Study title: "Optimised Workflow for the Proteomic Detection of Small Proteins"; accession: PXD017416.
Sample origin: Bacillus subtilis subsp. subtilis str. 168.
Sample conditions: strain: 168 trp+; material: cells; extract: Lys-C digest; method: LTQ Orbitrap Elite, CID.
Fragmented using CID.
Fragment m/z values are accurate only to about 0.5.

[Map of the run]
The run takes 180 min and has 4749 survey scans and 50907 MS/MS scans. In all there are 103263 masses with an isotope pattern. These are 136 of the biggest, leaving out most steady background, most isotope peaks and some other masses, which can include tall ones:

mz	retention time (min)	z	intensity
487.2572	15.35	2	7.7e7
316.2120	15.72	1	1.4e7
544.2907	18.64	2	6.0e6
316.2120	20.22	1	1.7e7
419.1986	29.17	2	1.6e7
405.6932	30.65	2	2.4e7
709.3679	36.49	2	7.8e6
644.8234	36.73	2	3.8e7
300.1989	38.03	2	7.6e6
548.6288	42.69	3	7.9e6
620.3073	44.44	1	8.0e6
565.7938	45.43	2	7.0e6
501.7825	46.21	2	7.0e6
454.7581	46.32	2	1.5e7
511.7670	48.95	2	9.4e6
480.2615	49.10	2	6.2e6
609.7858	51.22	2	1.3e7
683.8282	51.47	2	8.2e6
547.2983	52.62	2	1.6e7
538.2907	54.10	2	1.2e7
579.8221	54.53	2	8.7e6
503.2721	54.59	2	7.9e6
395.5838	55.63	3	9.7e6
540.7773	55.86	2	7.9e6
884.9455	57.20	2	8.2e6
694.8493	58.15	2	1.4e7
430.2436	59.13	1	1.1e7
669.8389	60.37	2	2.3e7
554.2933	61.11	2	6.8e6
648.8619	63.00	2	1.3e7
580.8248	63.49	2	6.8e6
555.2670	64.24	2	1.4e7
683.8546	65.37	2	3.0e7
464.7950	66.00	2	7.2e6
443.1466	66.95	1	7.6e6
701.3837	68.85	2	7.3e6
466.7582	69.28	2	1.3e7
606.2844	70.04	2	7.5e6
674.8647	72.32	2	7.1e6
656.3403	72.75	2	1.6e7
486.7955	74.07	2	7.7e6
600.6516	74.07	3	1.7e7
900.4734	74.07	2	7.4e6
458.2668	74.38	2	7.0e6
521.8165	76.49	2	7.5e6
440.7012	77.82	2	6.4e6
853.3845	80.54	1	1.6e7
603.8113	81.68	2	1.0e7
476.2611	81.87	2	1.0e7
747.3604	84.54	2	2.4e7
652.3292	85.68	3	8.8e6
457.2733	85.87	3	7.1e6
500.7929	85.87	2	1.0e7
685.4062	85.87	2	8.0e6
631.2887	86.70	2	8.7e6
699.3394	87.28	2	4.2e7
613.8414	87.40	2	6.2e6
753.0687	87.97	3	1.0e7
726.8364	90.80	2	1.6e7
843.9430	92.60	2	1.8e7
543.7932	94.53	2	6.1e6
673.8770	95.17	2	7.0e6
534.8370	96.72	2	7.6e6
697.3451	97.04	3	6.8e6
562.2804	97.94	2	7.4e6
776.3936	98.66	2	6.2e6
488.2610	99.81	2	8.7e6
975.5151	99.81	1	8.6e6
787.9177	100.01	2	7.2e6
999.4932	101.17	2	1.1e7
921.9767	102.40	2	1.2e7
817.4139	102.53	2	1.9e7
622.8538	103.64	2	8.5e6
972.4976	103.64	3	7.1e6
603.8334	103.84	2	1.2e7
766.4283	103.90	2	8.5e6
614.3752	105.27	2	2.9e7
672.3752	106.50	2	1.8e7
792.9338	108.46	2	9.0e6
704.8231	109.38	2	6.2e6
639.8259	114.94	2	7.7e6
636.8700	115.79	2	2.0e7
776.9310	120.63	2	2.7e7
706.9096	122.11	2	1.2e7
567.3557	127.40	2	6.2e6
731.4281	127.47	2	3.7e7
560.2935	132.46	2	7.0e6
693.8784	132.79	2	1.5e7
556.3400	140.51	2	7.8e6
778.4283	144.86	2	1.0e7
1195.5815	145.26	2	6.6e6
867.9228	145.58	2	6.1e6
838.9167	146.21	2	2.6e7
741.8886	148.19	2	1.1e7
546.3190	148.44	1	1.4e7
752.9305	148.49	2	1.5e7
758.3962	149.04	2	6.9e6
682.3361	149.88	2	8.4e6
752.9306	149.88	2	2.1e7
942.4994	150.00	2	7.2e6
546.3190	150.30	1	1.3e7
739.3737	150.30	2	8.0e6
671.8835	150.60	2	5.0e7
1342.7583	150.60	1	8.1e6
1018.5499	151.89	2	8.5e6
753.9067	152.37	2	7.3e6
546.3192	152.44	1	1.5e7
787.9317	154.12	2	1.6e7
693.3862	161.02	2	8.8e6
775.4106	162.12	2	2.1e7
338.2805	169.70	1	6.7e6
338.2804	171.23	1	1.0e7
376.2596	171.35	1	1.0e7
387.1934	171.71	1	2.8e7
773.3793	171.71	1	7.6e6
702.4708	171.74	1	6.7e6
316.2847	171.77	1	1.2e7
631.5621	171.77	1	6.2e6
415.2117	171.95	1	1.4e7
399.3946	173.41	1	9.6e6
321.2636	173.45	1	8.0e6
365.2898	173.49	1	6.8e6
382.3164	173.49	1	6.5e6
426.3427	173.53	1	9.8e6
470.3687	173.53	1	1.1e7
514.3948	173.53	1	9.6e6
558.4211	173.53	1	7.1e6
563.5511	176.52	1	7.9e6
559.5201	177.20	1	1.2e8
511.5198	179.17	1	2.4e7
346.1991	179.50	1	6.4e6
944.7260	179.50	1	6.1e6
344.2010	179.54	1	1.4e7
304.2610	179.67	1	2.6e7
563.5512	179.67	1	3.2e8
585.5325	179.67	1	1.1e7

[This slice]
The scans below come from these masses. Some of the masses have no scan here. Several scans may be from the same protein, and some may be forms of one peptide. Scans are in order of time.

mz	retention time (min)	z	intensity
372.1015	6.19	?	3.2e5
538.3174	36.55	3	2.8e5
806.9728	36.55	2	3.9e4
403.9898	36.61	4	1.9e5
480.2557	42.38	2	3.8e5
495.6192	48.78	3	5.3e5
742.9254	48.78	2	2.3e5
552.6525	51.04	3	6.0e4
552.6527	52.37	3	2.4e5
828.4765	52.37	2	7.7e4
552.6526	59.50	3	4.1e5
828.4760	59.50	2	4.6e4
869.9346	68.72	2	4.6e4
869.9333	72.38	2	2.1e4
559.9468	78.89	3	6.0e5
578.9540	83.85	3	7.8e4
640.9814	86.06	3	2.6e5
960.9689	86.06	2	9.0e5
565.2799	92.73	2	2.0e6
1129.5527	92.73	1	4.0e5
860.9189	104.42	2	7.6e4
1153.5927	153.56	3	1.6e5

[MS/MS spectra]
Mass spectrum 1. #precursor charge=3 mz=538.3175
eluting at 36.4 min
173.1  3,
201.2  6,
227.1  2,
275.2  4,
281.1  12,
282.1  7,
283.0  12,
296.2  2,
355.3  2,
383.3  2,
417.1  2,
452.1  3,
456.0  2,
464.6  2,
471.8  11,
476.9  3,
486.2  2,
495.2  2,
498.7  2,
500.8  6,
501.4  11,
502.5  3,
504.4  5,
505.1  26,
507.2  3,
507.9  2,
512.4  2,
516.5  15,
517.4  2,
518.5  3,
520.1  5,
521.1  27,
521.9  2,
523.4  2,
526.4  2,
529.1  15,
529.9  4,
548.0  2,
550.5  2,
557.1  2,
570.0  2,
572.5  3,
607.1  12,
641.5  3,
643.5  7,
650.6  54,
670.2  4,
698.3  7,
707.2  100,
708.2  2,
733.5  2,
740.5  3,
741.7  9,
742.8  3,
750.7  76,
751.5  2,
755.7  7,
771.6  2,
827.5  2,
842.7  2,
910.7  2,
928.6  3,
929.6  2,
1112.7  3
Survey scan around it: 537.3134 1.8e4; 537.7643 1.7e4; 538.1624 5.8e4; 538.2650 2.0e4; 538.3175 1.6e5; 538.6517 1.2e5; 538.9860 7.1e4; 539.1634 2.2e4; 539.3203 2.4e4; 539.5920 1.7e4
Fragment ions:
ion	m/z
y(2) +KK	275.2
y(4) +PE	501.4
y(5) +A	572.5
y(6) +A	643.5
y(7) +Q	771.6
y(10)++ +RAT	550.5
y(11)++ +I	607.1
y(12)++ +S	650.6
y(13)++ +L	707.2
y(13)+++	471.8
y(14)++ +S	750.7
b(2) +IS	201.2
b(8)	842.7
b(10)++ +QA	521.1
b(11) +A	1112.7
b(11)++	557.1
b(3)-H2O	296.2
a(2)	173.1
b(7) or y(14)-H2O++	741.7
y(4) 13C	502.5
Likeliest peptide: ISLSIRATQAAPEKK (very strong)

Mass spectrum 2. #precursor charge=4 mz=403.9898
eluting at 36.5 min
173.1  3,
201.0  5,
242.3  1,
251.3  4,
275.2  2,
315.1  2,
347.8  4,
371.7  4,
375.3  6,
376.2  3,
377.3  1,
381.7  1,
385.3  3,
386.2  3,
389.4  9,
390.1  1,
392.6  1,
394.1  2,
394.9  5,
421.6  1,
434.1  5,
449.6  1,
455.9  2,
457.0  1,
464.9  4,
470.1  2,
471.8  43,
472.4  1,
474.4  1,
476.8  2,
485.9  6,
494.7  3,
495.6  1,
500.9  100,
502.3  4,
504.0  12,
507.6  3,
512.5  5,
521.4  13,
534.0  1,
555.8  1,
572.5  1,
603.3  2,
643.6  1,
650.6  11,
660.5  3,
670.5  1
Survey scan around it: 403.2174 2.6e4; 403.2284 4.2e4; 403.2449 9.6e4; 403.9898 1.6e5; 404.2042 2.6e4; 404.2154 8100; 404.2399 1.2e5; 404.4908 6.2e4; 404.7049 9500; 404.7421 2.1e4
Same neutral mass as scan 1, in a different charge state and at about the same time. The peaks in common include scan 1's b(2), b(10)++, y(12)++ and y(13)+++.
Fragment ions:
ion	m/z
y(4)++	251.3
y(12)++	650.6
y(13)+++ +L	471.8
y(14)+++ +S	500.9
b(2) +IS	201.0
b(9)++	485.9
b(10)++ +A	521.4
a(2)	173.1
Likeliest peptide: ISLSIRATQAAPEKK (very strong)

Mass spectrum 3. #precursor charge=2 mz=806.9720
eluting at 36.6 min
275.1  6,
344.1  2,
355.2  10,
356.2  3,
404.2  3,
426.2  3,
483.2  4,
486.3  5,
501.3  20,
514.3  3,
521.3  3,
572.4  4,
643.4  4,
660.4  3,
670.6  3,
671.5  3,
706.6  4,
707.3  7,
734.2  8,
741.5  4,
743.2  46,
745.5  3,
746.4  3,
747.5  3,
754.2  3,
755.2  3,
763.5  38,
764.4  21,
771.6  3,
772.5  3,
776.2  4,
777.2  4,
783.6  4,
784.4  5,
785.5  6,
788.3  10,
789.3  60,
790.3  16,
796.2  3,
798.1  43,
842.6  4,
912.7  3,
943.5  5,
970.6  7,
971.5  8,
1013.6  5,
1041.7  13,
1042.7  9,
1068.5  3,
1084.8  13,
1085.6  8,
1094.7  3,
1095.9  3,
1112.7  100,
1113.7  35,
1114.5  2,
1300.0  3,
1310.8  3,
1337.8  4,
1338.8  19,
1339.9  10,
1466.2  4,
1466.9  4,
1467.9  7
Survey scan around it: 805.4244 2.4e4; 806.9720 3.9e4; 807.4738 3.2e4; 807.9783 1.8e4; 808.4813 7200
The same neutral mass as scan 1, in a different charge state and at about the same time. Recurring here: scan 1's b(8), b(11), y(2), y(4), y(5), y(6) and y(7).
Fragment ions:
ion	m/z
y(2) +KK	275.1
y(3) +E	404.2
y(4) +P	501.3
y(5) +A	572.4
y(6) +A	643.4
y(7) +Q	771.6
y(9) +AT	943.5
b(5)	514.3
b(6) +R	670.6
b(7) +A	741.5
b(8) +T	842.6
b(9) +Q	970.6
b(10) +A	1041.7
b(11) +A	1112.7
b(13) +PE	1338.8
b(14) +K	1466.9
b(14)++	734.2
b(11)-H2O	1094.7
a(5)	486.3
a(10)	1013.6
a(11)	1084.8
a(13)	1310.8
parent-H2O++	798.1
b(10) 13C	1042.7
b(11) 13C	1113.7
b(13) 13C	1339.9
Likeliest peptide: ISLSIRATQAAPEKK (very strong)

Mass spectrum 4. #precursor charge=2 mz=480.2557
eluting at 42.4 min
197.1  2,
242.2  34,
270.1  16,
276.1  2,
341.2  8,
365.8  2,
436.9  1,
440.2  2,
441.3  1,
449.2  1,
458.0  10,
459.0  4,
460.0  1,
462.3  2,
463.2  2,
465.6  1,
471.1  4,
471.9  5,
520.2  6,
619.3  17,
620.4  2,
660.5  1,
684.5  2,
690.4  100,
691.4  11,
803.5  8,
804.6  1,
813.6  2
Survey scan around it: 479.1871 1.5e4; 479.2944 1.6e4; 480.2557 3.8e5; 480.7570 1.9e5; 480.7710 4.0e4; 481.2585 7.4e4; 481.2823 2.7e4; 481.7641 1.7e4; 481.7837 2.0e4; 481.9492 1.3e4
Fragment ions:
ion	m/z
y(2) +EK	276.1
y(4) +DE	520.2
y(5) +V	619.3
y(6) +A	690.4
y(7) +L	803.5
b(2) +[Carbamidomethyl]-VL	270.1
b(3) +A	341.2
b(4) +V	440.2
b(6) +DE	684.5
a(2)	242.2
parent-H2O++	471.1
y(5) 13C	620.4
y(6) 13C	691.4
y(7) 13C	804.6
Likeliest peptide: [Carbamidomethyl]-VLAVDEEK (moderate)

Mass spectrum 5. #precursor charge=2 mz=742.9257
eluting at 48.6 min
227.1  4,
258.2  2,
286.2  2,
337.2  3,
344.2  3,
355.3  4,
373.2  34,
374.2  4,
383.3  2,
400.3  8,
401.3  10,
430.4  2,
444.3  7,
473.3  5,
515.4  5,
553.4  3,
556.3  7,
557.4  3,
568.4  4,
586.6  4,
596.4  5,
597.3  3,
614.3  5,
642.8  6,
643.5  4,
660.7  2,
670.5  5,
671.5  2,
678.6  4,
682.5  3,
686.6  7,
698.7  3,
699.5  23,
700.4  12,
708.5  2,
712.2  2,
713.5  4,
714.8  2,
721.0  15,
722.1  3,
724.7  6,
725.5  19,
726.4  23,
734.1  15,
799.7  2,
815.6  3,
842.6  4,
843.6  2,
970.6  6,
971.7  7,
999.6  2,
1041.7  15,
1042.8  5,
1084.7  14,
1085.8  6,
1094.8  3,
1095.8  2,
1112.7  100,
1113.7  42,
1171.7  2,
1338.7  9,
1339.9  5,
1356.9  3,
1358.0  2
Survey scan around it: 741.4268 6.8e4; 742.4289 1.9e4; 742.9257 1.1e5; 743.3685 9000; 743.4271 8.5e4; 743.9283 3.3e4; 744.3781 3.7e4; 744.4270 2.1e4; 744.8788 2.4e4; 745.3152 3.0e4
Against scan 3, the neutral mass is about 128.09 Da lighter. Recurring here: scan 3's b(6), b(8), b(9), b(10), b(11) and b(13). Moved by the same mass: that scan's y(4) to 373.2 (y(3) here), y(5) to 444.3 (y(4) here), y(6) to 515.4 (y(5) here), y(9) to 815.6 (y(8) here).
Fragment ions:
ion	m/z
y(3) +PEK	373.2
y(4) +A	444.3
y(5) +A	515.4
y(8) +ATQ	815.6
y(9) +R	971.7
y(10) +I	1084.7
y(11) +S	1171.7
y(11)++	586.6
y(13)++ +SL	686.6
b(4)	401.3
b(6) +IR	670.5
b(8) +AT	842.6
b(9) +Q	970.6
b(10) +A	1041.7
b(11) +A	1112.7
b(13) +PE	1338.7
y(2)-H2O	258.2
y(3)-H2O	355.3
y(7)-H2O	726.4
b(4)-H2O	383.3
b(11)-H2O	1094.8
a(3)	286.2
a(7)	713.5
parent-H2O++	734.1
y(3) 13C	374.2
b(6) 13C	671.5
b(8) 13C	843.6
b(10) 13C	1042.8
y(10) 13C	1085.8
b(11) 13C	1113.7
b(13) 13C	1339.9
Likeliest peptide: ISLSIRATQAAPEK (very strong)

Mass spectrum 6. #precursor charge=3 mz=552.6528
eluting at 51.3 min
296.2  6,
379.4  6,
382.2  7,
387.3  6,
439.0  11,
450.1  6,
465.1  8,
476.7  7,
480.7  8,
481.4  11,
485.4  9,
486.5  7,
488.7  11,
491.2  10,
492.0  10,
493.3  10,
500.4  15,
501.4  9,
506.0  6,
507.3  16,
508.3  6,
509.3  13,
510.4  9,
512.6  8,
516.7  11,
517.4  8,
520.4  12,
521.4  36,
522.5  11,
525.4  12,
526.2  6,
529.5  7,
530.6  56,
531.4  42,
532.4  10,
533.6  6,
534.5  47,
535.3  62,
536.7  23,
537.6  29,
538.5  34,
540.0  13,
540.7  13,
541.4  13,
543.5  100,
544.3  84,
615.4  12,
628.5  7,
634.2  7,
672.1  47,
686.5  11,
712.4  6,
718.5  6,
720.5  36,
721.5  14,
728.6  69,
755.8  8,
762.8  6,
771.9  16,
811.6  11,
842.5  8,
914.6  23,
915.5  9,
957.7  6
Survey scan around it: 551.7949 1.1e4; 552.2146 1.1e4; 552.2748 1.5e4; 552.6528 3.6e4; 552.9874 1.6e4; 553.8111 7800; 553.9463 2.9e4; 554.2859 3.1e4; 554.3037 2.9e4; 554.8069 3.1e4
Compared with scan 1, this peptide measures about 43.01 Da heavier. Shared peaks include that scan's b(8) and b(10)++. Moved by the same mass, divided by the ion's charge: that scan's y(5) to 615.4, y(6) to 686.5, y(11)++ to 628.5, y(12)++ to 672.1, y(13)++ to 728.6.
Fragment ions:
ion	m/z
y(5)	615.4
y(6) +A	686.5
y(11)++	628.5
y(12)++ +S	672.1
y(13)++ +L	728.6
y(14)++ +S	771.9
b(8)	842.5
b(10)++ +QA	521.4
b(14)++	755.8
b(3)-H2O	296.2
Likeliest peptide: ISLSIRATQAAPEK[Carbamyl]K (moderate)

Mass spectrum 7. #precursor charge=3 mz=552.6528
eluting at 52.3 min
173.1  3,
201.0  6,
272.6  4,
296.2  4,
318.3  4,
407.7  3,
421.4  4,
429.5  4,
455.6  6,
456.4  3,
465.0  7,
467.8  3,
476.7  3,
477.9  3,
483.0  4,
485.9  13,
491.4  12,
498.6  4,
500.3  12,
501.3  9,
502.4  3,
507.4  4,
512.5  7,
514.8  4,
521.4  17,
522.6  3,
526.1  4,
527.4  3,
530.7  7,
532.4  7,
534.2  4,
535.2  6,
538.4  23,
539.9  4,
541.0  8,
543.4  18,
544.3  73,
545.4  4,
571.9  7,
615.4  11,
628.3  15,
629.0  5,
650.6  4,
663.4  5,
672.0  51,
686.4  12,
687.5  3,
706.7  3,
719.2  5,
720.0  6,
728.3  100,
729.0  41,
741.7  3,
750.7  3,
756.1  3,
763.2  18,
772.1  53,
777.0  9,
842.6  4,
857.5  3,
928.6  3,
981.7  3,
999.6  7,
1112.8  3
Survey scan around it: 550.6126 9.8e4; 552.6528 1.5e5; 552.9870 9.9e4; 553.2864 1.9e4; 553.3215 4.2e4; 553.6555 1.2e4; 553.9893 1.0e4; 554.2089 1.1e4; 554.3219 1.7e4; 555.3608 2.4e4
Relative to scan 1, this peptide measures about 43.01 Da heavier. The peaks in common include scan 1's b(2), b(8), b(10)++ and b(11). Moved by the same mass, divided by the ion's charge: scan 1's y(2) to 318.3, y(4) to 544.3, y(5) to 615.4, y(6) to 686.4, y(10)++ to 571.9.
Fragment ions:
ion	m/z
y(2) +K[Carbamyl]K	318.3
y(4) +PE	544.3
y(5) +A	615.4
y(6) +A	686.4
y(10)++	571.9
y(11)++ +I	628.3
y(12)++ +S	672.0
y(13)++ +L	728.3
y(14)++ +S	772.1
b(2) +IS	201.0
b(7)	741.7
b(8) +T	842.6
b(9)++ +Q	485.9
b(10)++ +A	521.4
b(11) +A	1112.8
y(14)-H2O++	763.2
b(3)-H2O	296.2
a(2)	173.1
y(4) 13C	545.4
y(6) 13C	687.5
Likeliest peptide: ISLSIRATQAAPEK[Carbamyl]K (strong)

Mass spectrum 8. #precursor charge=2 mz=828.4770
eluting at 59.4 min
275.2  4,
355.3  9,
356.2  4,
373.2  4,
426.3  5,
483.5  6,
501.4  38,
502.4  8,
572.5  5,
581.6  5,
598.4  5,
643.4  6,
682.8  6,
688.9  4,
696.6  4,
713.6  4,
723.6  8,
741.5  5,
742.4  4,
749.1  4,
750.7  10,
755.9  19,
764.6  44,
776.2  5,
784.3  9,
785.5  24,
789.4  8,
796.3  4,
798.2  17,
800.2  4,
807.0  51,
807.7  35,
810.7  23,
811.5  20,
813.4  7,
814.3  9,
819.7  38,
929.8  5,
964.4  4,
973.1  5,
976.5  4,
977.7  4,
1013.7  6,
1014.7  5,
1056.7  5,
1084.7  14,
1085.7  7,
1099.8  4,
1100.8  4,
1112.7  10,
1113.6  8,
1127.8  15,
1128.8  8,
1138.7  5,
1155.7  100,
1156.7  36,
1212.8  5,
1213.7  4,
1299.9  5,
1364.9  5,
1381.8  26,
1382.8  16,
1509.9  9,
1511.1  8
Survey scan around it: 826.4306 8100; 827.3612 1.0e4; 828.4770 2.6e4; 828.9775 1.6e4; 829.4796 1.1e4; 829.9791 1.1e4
Against scan 1, this peptide measures about 43.01 Da heavier. Shared peaks include scan 1's y(2), y(4), y(5), y(6) and y(14)++. Moved by the same mass: that scan's b(11) to 1155.7.
Fragment ions:
ion	m/z
y(2) +KK	275.2
y(4) +PE	501.4
y(5) +A	572.5
y(6) +A	643.4
y(10)	1099.8
y(11) +I	1212.8
y(12) +S	1299.9
y(14)++ +SL	750.7
b(6)	713.6
b(9) +ATQ	1013.7
b(10) +A	1084.7
b(11) +A	1155.7
b(13) +PE	1381.8
b(14) +K	1509.9
y(14)-H2O++	741.5
b(4)-H2O	426.3
b(11)-NH3	1138.7
b(13)-NH3	1364.9
a(10)	1056.7
parent-H2O++	819.7
y(4) 13C	502.4
b(9) 13C	1014.7
b(10) 13C	1085.7
b(11) 13C	1156.7
y(11) 13C	1213.7
b(13) 13C	1382.8
Likeliest peptide: [Carbamyl]-ISLSIRATQAAPEKK (strong)

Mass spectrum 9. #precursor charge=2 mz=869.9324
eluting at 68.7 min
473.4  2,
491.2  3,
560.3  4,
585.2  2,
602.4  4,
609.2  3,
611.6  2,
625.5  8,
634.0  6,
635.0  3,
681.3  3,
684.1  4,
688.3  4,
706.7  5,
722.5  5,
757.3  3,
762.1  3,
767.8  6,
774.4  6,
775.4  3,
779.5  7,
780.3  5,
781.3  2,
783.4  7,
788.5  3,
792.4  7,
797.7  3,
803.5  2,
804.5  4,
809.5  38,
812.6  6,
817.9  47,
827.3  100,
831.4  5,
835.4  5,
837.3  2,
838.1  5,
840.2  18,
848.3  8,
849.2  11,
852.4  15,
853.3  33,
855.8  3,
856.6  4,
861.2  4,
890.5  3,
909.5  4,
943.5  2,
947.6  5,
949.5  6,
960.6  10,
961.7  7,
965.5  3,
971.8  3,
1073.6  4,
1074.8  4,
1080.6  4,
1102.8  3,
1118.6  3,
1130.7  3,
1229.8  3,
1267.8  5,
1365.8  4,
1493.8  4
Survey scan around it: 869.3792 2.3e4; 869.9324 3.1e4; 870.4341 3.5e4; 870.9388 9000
Fragment ions:
ion	m/z
y(4)	473.4
y(5) +E	602.4
y(7) +GD	774.4
y(9) +SV	960.6
y(10) +L	1073.6
y(11) +H[Carbamidomethyl]	1267.8
b(6)	779.5
b(8) +SV	965.5
b(12)	1365.8
y(8)-NH3	856.6
y(9)-NH3	943.5
b(8)-H2O	947.6
y(7) 13C	775.4
y(9) 13C	961.7
Likeliest peptide: DINEH[Carbamidomethyl]LSVGDEVQVK (moderate)

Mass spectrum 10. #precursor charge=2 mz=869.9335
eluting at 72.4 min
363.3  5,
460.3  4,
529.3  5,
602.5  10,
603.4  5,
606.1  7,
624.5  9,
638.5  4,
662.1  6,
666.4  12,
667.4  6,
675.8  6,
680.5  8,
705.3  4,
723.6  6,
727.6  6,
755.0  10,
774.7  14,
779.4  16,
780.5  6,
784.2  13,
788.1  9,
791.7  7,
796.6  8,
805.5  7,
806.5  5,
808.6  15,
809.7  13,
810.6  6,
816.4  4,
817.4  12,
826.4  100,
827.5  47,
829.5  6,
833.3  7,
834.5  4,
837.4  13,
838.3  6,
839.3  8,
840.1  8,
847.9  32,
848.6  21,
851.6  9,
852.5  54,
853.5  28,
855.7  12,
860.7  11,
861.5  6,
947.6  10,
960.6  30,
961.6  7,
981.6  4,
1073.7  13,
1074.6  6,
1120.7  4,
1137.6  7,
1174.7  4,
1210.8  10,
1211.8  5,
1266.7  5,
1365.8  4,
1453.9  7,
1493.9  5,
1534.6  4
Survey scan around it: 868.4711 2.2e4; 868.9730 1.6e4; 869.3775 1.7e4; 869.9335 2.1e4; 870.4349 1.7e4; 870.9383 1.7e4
Fragment ions:
ion	m/z
y(5)	602.5
y(7) +GD	774.7
y(9) +SV	960.6
y(10) +L	1073.7
y(11) +H	1210.8
y(11)++	606.1
y(13) +NE	1453.9
y(13)++	727.6
y(14)++ +I	784.2
b(4)	529.3
b(5) +H	666.4
b(6) +L	779.4
b(10)	1137.6
b(11) +E	1266.7
b(12) +V	1365.8
b(13) +Q	1493.9
b(7)-H2O	848.6
b(8)-H2O	947.6
b(10)-NH3	1120.7
a(5)	638.5
y(5) 13C	603.4
b(5) 13C	667.4
b(6) 13C	780.5
y(9) 13C	961.6
y(10) 13C	1074.6
y(11) 13C	1211.8
Likeliest peptide: [Carbamidomethyl]-DINEHLSVGDEVQVK (moderate) or D[Carbamidomethyl]INEHLSVGDEVQVK (very weak)

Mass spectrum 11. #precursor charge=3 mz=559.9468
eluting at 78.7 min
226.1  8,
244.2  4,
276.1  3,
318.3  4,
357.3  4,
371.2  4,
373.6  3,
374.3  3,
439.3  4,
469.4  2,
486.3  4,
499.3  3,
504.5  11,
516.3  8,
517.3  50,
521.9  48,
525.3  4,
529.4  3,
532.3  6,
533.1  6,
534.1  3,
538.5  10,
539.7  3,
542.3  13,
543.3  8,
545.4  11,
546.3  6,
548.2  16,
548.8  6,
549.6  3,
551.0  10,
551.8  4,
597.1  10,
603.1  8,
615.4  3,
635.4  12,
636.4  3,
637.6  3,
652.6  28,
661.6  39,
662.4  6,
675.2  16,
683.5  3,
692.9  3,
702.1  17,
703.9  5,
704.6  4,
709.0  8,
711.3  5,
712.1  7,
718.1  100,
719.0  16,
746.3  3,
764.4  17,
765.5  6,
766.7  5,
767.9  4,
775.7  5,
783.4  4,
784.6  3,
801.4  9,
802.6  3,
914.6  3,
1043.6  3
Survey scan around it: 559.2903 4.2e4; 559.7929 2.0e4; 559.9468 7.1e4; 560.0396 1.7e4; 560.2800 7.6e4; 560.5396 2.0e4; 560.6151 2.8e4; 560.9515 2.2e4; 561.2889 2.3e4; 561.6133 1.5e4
Fragment ions:
ion	m/z
y(4)	504.5
y(5) +M	635.4
y(6) +E	764.4
y(7)++ +I	439.3
y(8)++ +W	532.3
y(9)++ +E	597.1
y(10)++ +E	661.6
y(11)++ +L	718.1
y(12)+++ +K	521.9
b(2) +DK	244.2
b(3) +L	357.3
b(5) +EE	615.4
b(6) +W	801.4
b(7) +I	914.6
b(8) +E	1043.6
y(10)-H2O++	652.6
y(11)-H2O++	709.0
b(6)-H2O	783.4
y(5) 13C	636.4
y(6) 13C	765.5
b(6) 13C	802.6
Likeliest peptide: DKLEEWIEMSNRK (very strong)

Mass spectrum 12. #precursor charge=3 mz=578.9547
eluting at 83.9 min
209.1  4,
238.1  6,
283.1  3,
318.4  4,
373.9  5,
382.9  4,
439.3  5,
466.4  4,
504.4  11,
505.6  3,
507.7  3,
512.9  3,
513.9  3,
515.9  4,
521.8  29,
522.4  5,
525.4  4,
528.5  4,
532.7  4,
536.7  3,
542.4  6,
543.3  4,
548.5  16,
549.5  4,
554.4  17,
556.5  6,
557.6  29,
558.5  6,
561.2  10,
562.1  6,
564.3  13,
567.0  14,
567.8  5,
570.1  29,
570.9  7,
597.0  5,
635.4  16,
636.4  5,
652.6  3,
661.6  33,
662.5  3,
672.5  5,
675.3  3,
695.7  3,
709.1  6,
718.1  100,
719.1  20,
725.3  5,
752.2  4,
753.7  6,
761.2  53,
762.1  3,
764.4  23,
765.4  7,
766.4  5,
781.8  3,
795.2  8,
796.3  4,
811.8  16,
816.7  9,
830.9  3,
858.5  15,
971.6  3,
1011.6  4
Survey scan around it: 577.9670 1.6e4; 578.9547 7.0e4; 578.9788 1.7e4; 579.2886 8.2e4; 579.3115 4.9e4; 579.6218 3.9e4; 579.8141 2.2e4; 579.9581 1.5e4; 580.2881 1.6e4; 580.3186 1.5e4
Compared with scan 11, this peptide measures about 57.02 Da heavier. Recurring here: that scan's y(4), y(5), y(6), y(7)++, y(9)++, y(10)++, y(11)++ and y(12)+++. Moved by the same mass: scan 11's b(5) to 672.5, b(6) to 858.5, b(7) to 971.6.
Fragment ions:
ion	m/z
y(4)	504.4
y(5) +M	635.4
y(6) +E	764.4
y(6)++	382.9
y(7)++ +I	439.3
y(9)++ +EW	597.0
y(10)++ +E	661.6
y(11)++ +L	718.1
y(12)+++ +K	521.8
b(5)	672.5
b(6) +W	858.5
b(7) +I	971.6
b(12)++	795.2
b(4)-H2O	525.4
y(4) 13C	505.6
y(5) 13C	636.4
y(6) 13C	765.4
Likeliest peptide: [Carbamidomethyl]-DKLEEWIEMSNRK (strong)

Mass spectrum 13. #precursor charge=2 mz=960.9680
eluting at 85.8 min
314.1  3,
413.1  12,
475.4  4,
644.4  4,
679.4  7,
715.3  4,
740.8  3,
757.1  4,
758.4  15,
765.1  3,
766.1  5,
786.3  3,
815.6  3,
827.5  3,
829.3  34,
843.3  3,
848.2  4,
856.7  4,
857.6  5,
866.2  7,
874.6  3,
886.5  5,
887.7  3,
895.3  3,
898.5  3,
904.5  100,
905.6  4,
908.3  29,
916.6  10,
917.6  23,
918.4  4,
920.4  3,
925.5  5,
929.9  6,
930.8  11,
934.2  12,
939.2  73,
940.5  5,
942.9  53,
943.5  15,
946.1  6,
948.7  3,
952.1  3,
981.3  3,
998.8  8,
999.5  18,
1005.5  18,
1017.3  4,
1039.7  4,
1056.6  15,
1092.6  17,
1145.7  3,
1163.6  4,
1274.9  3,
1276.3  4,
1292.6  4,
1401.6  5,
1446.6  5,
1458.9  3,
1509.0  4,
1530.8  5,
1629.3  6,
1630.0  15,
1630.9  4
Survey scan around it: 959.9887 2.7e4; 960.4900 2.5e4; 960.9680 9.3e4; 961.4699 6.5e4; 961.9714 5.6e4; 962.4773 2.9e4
Fragment ions:
ion	m/z
y(4)	475.4
y(6) +GF	679.4
y(8) +PQ	904.5
y(9) +T	1005.5
y(10) +S	1092.6
y(11) +A	1163.6
y(12) +E	1292.6
b(3) +[Carbamyl]-AAQ	314.1
b(4) +V	413.1
b(7) +SEE	758.4
b(8) +A	829.3
b(9) +S	916.6
b(10) +T	1017.3
b(14)	1446.6
y(8)-H2O	886.5
y(11)-H2O	1145.7
b(9)-H2O	898.5
b(10)-H2O	999.5
parent-H2O++	952.1
y(8)-H2O 13C	887.7
y(8) 13C	905.6
Likeliest peptide: [Carbamyl]-AAQVSEEASTPQGFNTLK (moderate)

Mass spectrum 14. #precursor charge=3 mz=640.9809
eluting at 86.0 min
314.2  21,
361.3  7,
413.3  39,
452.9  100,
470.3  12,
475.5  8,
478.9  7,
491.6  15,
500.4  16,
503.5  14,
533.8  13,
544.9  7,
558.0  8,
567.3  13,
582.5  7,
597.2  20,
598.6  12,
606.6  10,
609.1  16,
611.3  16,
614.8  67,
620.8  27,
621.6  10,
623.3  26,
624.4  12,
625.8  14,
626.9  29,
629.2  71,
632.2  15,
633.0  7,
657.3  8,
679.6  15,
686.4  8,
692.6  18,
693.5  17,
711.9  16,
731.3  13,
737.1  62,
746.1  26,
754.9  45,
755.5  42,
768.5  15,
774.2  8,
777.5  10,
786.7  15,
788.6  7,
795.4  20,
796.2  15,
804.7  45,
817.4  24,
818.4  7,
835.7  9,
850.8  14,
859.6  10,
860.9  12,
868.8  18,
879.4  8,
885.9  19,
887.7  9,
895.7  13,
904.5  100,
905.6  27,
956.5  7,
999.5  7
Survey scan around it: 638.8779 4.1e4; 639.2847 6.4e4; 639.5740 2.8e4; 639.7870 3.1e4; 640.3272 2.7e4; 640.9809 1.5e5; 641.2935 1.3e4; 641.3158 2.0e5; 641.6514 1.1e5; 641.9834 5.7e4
Fragment ions:
ion	m/z
y(3) +TLK	361.3
y(6) +GFN	679.6
y(8) +PQ	904.5
y(8)++	452.9
y(9)++ +T	503.5
y(11)++ +AS	582.5
y(14)++ +SEE	754.9
y(15)++ +V	804.7
y(16)++ +Q	868.8
b(3) +[Carbamyl]-AAQ	314.2
b(4) +V	413.3
b(6) +SE	629.2
b(11)++	558.0
b(10)-H2O	999.5
b(5) or b(10)-H2O++	500.4
y(8) 13C	905.6
Likeliest peptide: [Carbamyl]-AAQVSEEASTPQGFNTLK (strong)

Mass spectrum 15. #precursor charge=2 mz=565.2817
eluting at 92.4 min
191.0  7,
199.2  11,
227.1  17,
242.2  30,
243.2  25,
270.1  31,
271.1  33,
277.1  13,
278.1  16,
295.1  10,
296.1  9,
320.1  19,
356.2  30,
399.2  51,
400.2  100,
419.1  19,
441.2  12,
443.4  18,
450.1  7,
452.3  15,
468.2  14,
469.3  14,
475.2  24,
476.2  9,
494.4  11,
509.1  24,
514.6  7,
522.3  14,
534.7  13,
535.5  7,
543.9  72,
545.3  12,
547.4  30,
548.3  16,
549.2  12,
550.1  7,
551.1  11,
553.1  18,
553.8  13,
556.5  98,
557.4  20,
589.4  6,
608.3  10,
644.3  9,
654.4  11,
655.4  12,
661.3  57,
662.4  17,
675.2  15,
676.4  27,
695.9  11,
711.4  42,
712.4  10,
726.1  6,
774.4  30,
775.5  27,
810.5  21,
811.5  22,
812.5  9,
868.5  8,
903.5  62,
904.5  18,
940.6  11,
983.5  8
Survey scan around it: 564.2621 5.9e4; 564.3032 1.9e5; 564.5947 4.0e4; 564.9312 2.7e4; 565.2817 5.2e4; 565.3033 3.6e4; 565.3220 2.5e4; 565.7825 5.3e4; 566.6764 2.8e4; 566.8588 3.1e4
Fragment ions:
ion	m/z
y(4)	468.2
y(6) +SV	654.4
y(7) +G	711.4
y(7)++	356.2
y(8) +V	810.5
b(1) +[Carbamyl]-F	191.0
b(2) +E	320.1
b(3) +V	419.1
b(9)	983.5
y(4)-H2O	450.1
b(5)-H2O	545.3
b(6)-H2O	644.3
parent-H2O++	556.5
y(7) 13C	712.4
Likeliest peptide: [Carbamyl]-FEVGSVYTGK (strong)

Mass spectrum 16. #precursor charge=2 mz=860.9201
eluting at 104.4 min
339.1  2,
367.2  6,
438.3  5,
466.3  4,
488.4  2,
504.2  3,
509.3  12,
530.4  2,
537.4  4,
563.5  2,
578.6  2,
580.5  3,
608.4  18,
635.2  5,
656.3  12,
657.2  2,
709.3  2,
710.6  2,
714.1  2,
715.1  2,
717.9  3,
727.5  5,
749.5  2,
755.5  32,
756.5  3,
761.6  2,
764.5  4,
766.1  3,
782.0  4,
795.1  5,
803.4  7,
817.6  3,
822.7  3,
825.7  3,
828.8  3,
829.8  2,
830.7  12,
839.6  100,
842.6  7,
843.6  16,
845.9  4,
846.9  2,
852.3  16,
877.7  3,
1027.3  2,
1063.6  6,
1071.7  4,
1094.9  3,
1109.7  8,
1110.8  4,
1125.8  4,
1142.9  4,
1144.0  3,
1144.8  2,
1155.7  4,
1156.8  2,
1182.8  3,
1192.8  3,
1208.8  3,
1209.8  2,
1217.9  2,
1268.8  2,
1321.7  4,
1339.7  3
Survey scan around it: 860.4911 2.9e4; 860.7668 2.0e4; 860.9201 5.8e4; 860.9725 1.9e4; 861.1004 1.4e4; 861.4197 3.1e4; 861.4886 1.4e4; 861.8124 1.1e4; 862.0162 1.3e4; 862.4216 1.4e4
Fragment ions:
ion	m/z
y(4)	504.2
y(5) +M	635.2
y(6) +E	764.5
y(7) +I	877.7
y(8) +W	1063.6
y(9) +E	1192.8
y(10) +E	1321.7
y(11)++ +L	717.9
y(12)++ +K	782.0
parent-H2O++	852.3
Likeliest peptide: [Carbamyl]-DKLEEWIEMSNRK (very weak) or DK[Carbamyl]LEEWIEMSNRK (very weak)

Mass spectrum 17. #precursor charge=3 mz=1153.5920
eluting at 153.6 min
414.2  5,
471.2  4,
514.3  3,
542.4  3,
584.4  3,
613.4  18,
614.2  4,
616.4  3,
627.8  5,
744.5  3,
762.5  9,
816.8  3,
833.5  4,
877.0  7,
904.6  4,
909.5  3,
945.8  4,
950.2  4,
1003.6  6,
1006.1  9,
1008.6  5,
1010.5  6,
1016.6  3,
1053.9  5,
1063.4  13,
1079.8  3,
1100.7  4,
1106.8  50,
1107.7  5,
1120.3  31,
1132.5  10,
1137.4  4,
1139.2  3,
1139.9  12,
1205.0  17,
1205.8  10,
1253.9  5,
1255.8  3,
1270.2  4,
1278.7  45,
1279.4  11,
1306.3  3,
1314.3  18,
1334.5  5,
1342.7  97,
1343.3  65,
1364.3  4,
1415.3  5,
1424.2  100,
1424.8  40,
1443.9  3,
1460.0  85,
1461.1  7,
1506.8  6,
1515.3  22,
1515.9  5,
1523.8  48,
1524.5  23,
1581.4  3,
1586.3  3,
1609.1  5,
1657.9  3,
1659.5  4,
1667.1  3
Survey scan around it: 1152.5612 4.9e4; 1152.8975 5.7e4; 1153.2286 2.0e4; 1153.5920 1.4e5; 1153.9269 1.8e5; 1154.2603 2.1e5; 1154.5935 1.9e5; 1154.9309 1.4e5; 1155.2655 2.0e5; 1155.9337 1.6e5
Fragment ions:
ion	m/z
y(9)	1003.6
y(11) +HI	1253.9
y(19)++	1063.4
y(22)++ +VAL	1205.0
y(25)++ +GAF	1342.7
y(26)++ +Y	1424.2
y(28)++ +QA	1523.8
b(4)	414.2
b(5) +Q	542.4
b(6) +A	613.4
b(8) +YG	833.5
b(9) +A	904.6
b(11)-H2O	1132.5
a(5)	514.3
b(6) 13C	614.2
Likeliest peptide: [Carbamyl]-VTGLQAYGAFVALDEETQGLVHISEVTHGFVK (weak)

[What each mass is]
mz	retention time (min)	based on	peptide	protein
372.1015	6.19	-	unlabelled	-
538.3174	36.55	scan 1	ISLSIRATQAAPEKK	yugI
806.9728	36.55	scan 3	ISLSIRATQAAPEKK	yugI
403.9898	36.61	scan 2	ISLSIRATQAAPEKK	yugI
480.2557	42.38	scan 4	[Carbamidomethyl]-VLAVDEEK (uncertain)	yugI, if the peptide is right
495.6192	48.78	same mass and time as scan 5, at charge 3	ISLSIRATQAAPEK	yugI
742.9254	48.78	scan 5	ISLSIRATQAAPEK	yugI
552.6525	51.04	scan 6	ISLSIRATQAAPEK[Carbamyl]K (uncertain)	yugI, if the peptide is right
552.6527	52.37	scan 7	ISLSIRATQAAPEK[Carbamyl]K	yugI
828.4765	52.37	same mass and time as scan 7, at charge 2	ISLSIRATQAAPEK[Carbamyl]K	yugI
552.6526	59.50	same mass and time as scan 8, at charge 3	[Carbamyl]-ISLSIRATQAAPEKK	yugI
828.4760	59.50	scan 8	[Carbamyl]-ISLSIRATQAAPEKK	yugI
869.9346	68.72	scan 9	DINEH[Carbamidomethyl]LSVGDEVQVK (uncertain)	yugI, if the peptide is right
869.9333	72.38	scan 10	[Carbamidomethyl]-DINEHLSVGDEVQVK (site uncertain)	yugI
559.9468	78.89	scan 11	DKLEEWIEMSNRK	yugI
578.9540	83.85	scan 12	[Carbamidomethyl]-DKLEEWIEMSNRK	yugI
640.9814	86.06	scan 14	[Carbamyl]-AAQVSEEASTPQGFNTLK	yugI
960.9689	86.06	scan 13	[Carbamyl]-AAQVSEEASTPQGFNTLK (uncertain)	yugI, if the peptide is right
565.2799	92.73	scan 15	[Carbamyl]-FEVGSVYTGK	yugI
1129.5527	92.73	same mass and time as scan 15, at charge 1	[Carbamyl]-FEVGSVYTGK	yugI
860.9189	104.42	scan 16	[Carbamyl]-DKLEEWIEMSNRK (only a guess)	yugI, if the peptide is right
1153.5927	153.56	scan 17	[Carbamyl]-VTGLQAYGAFVALDEETQGLVHISEVTHGFVK (only a guess)	yugI, if the peptide is right

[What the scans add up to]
- Scans 1, 2, 3, 5, 7, 8, 10, 11, 12, 14 and 15: 6 peptides of General stress protein 13 (yugI, P80870). These scans cover residues 5-14, 47-61, 72-86 and 95-125 of its 130 residues. Scans 4, 6, 9, 13, 16 and 17 may belong here too.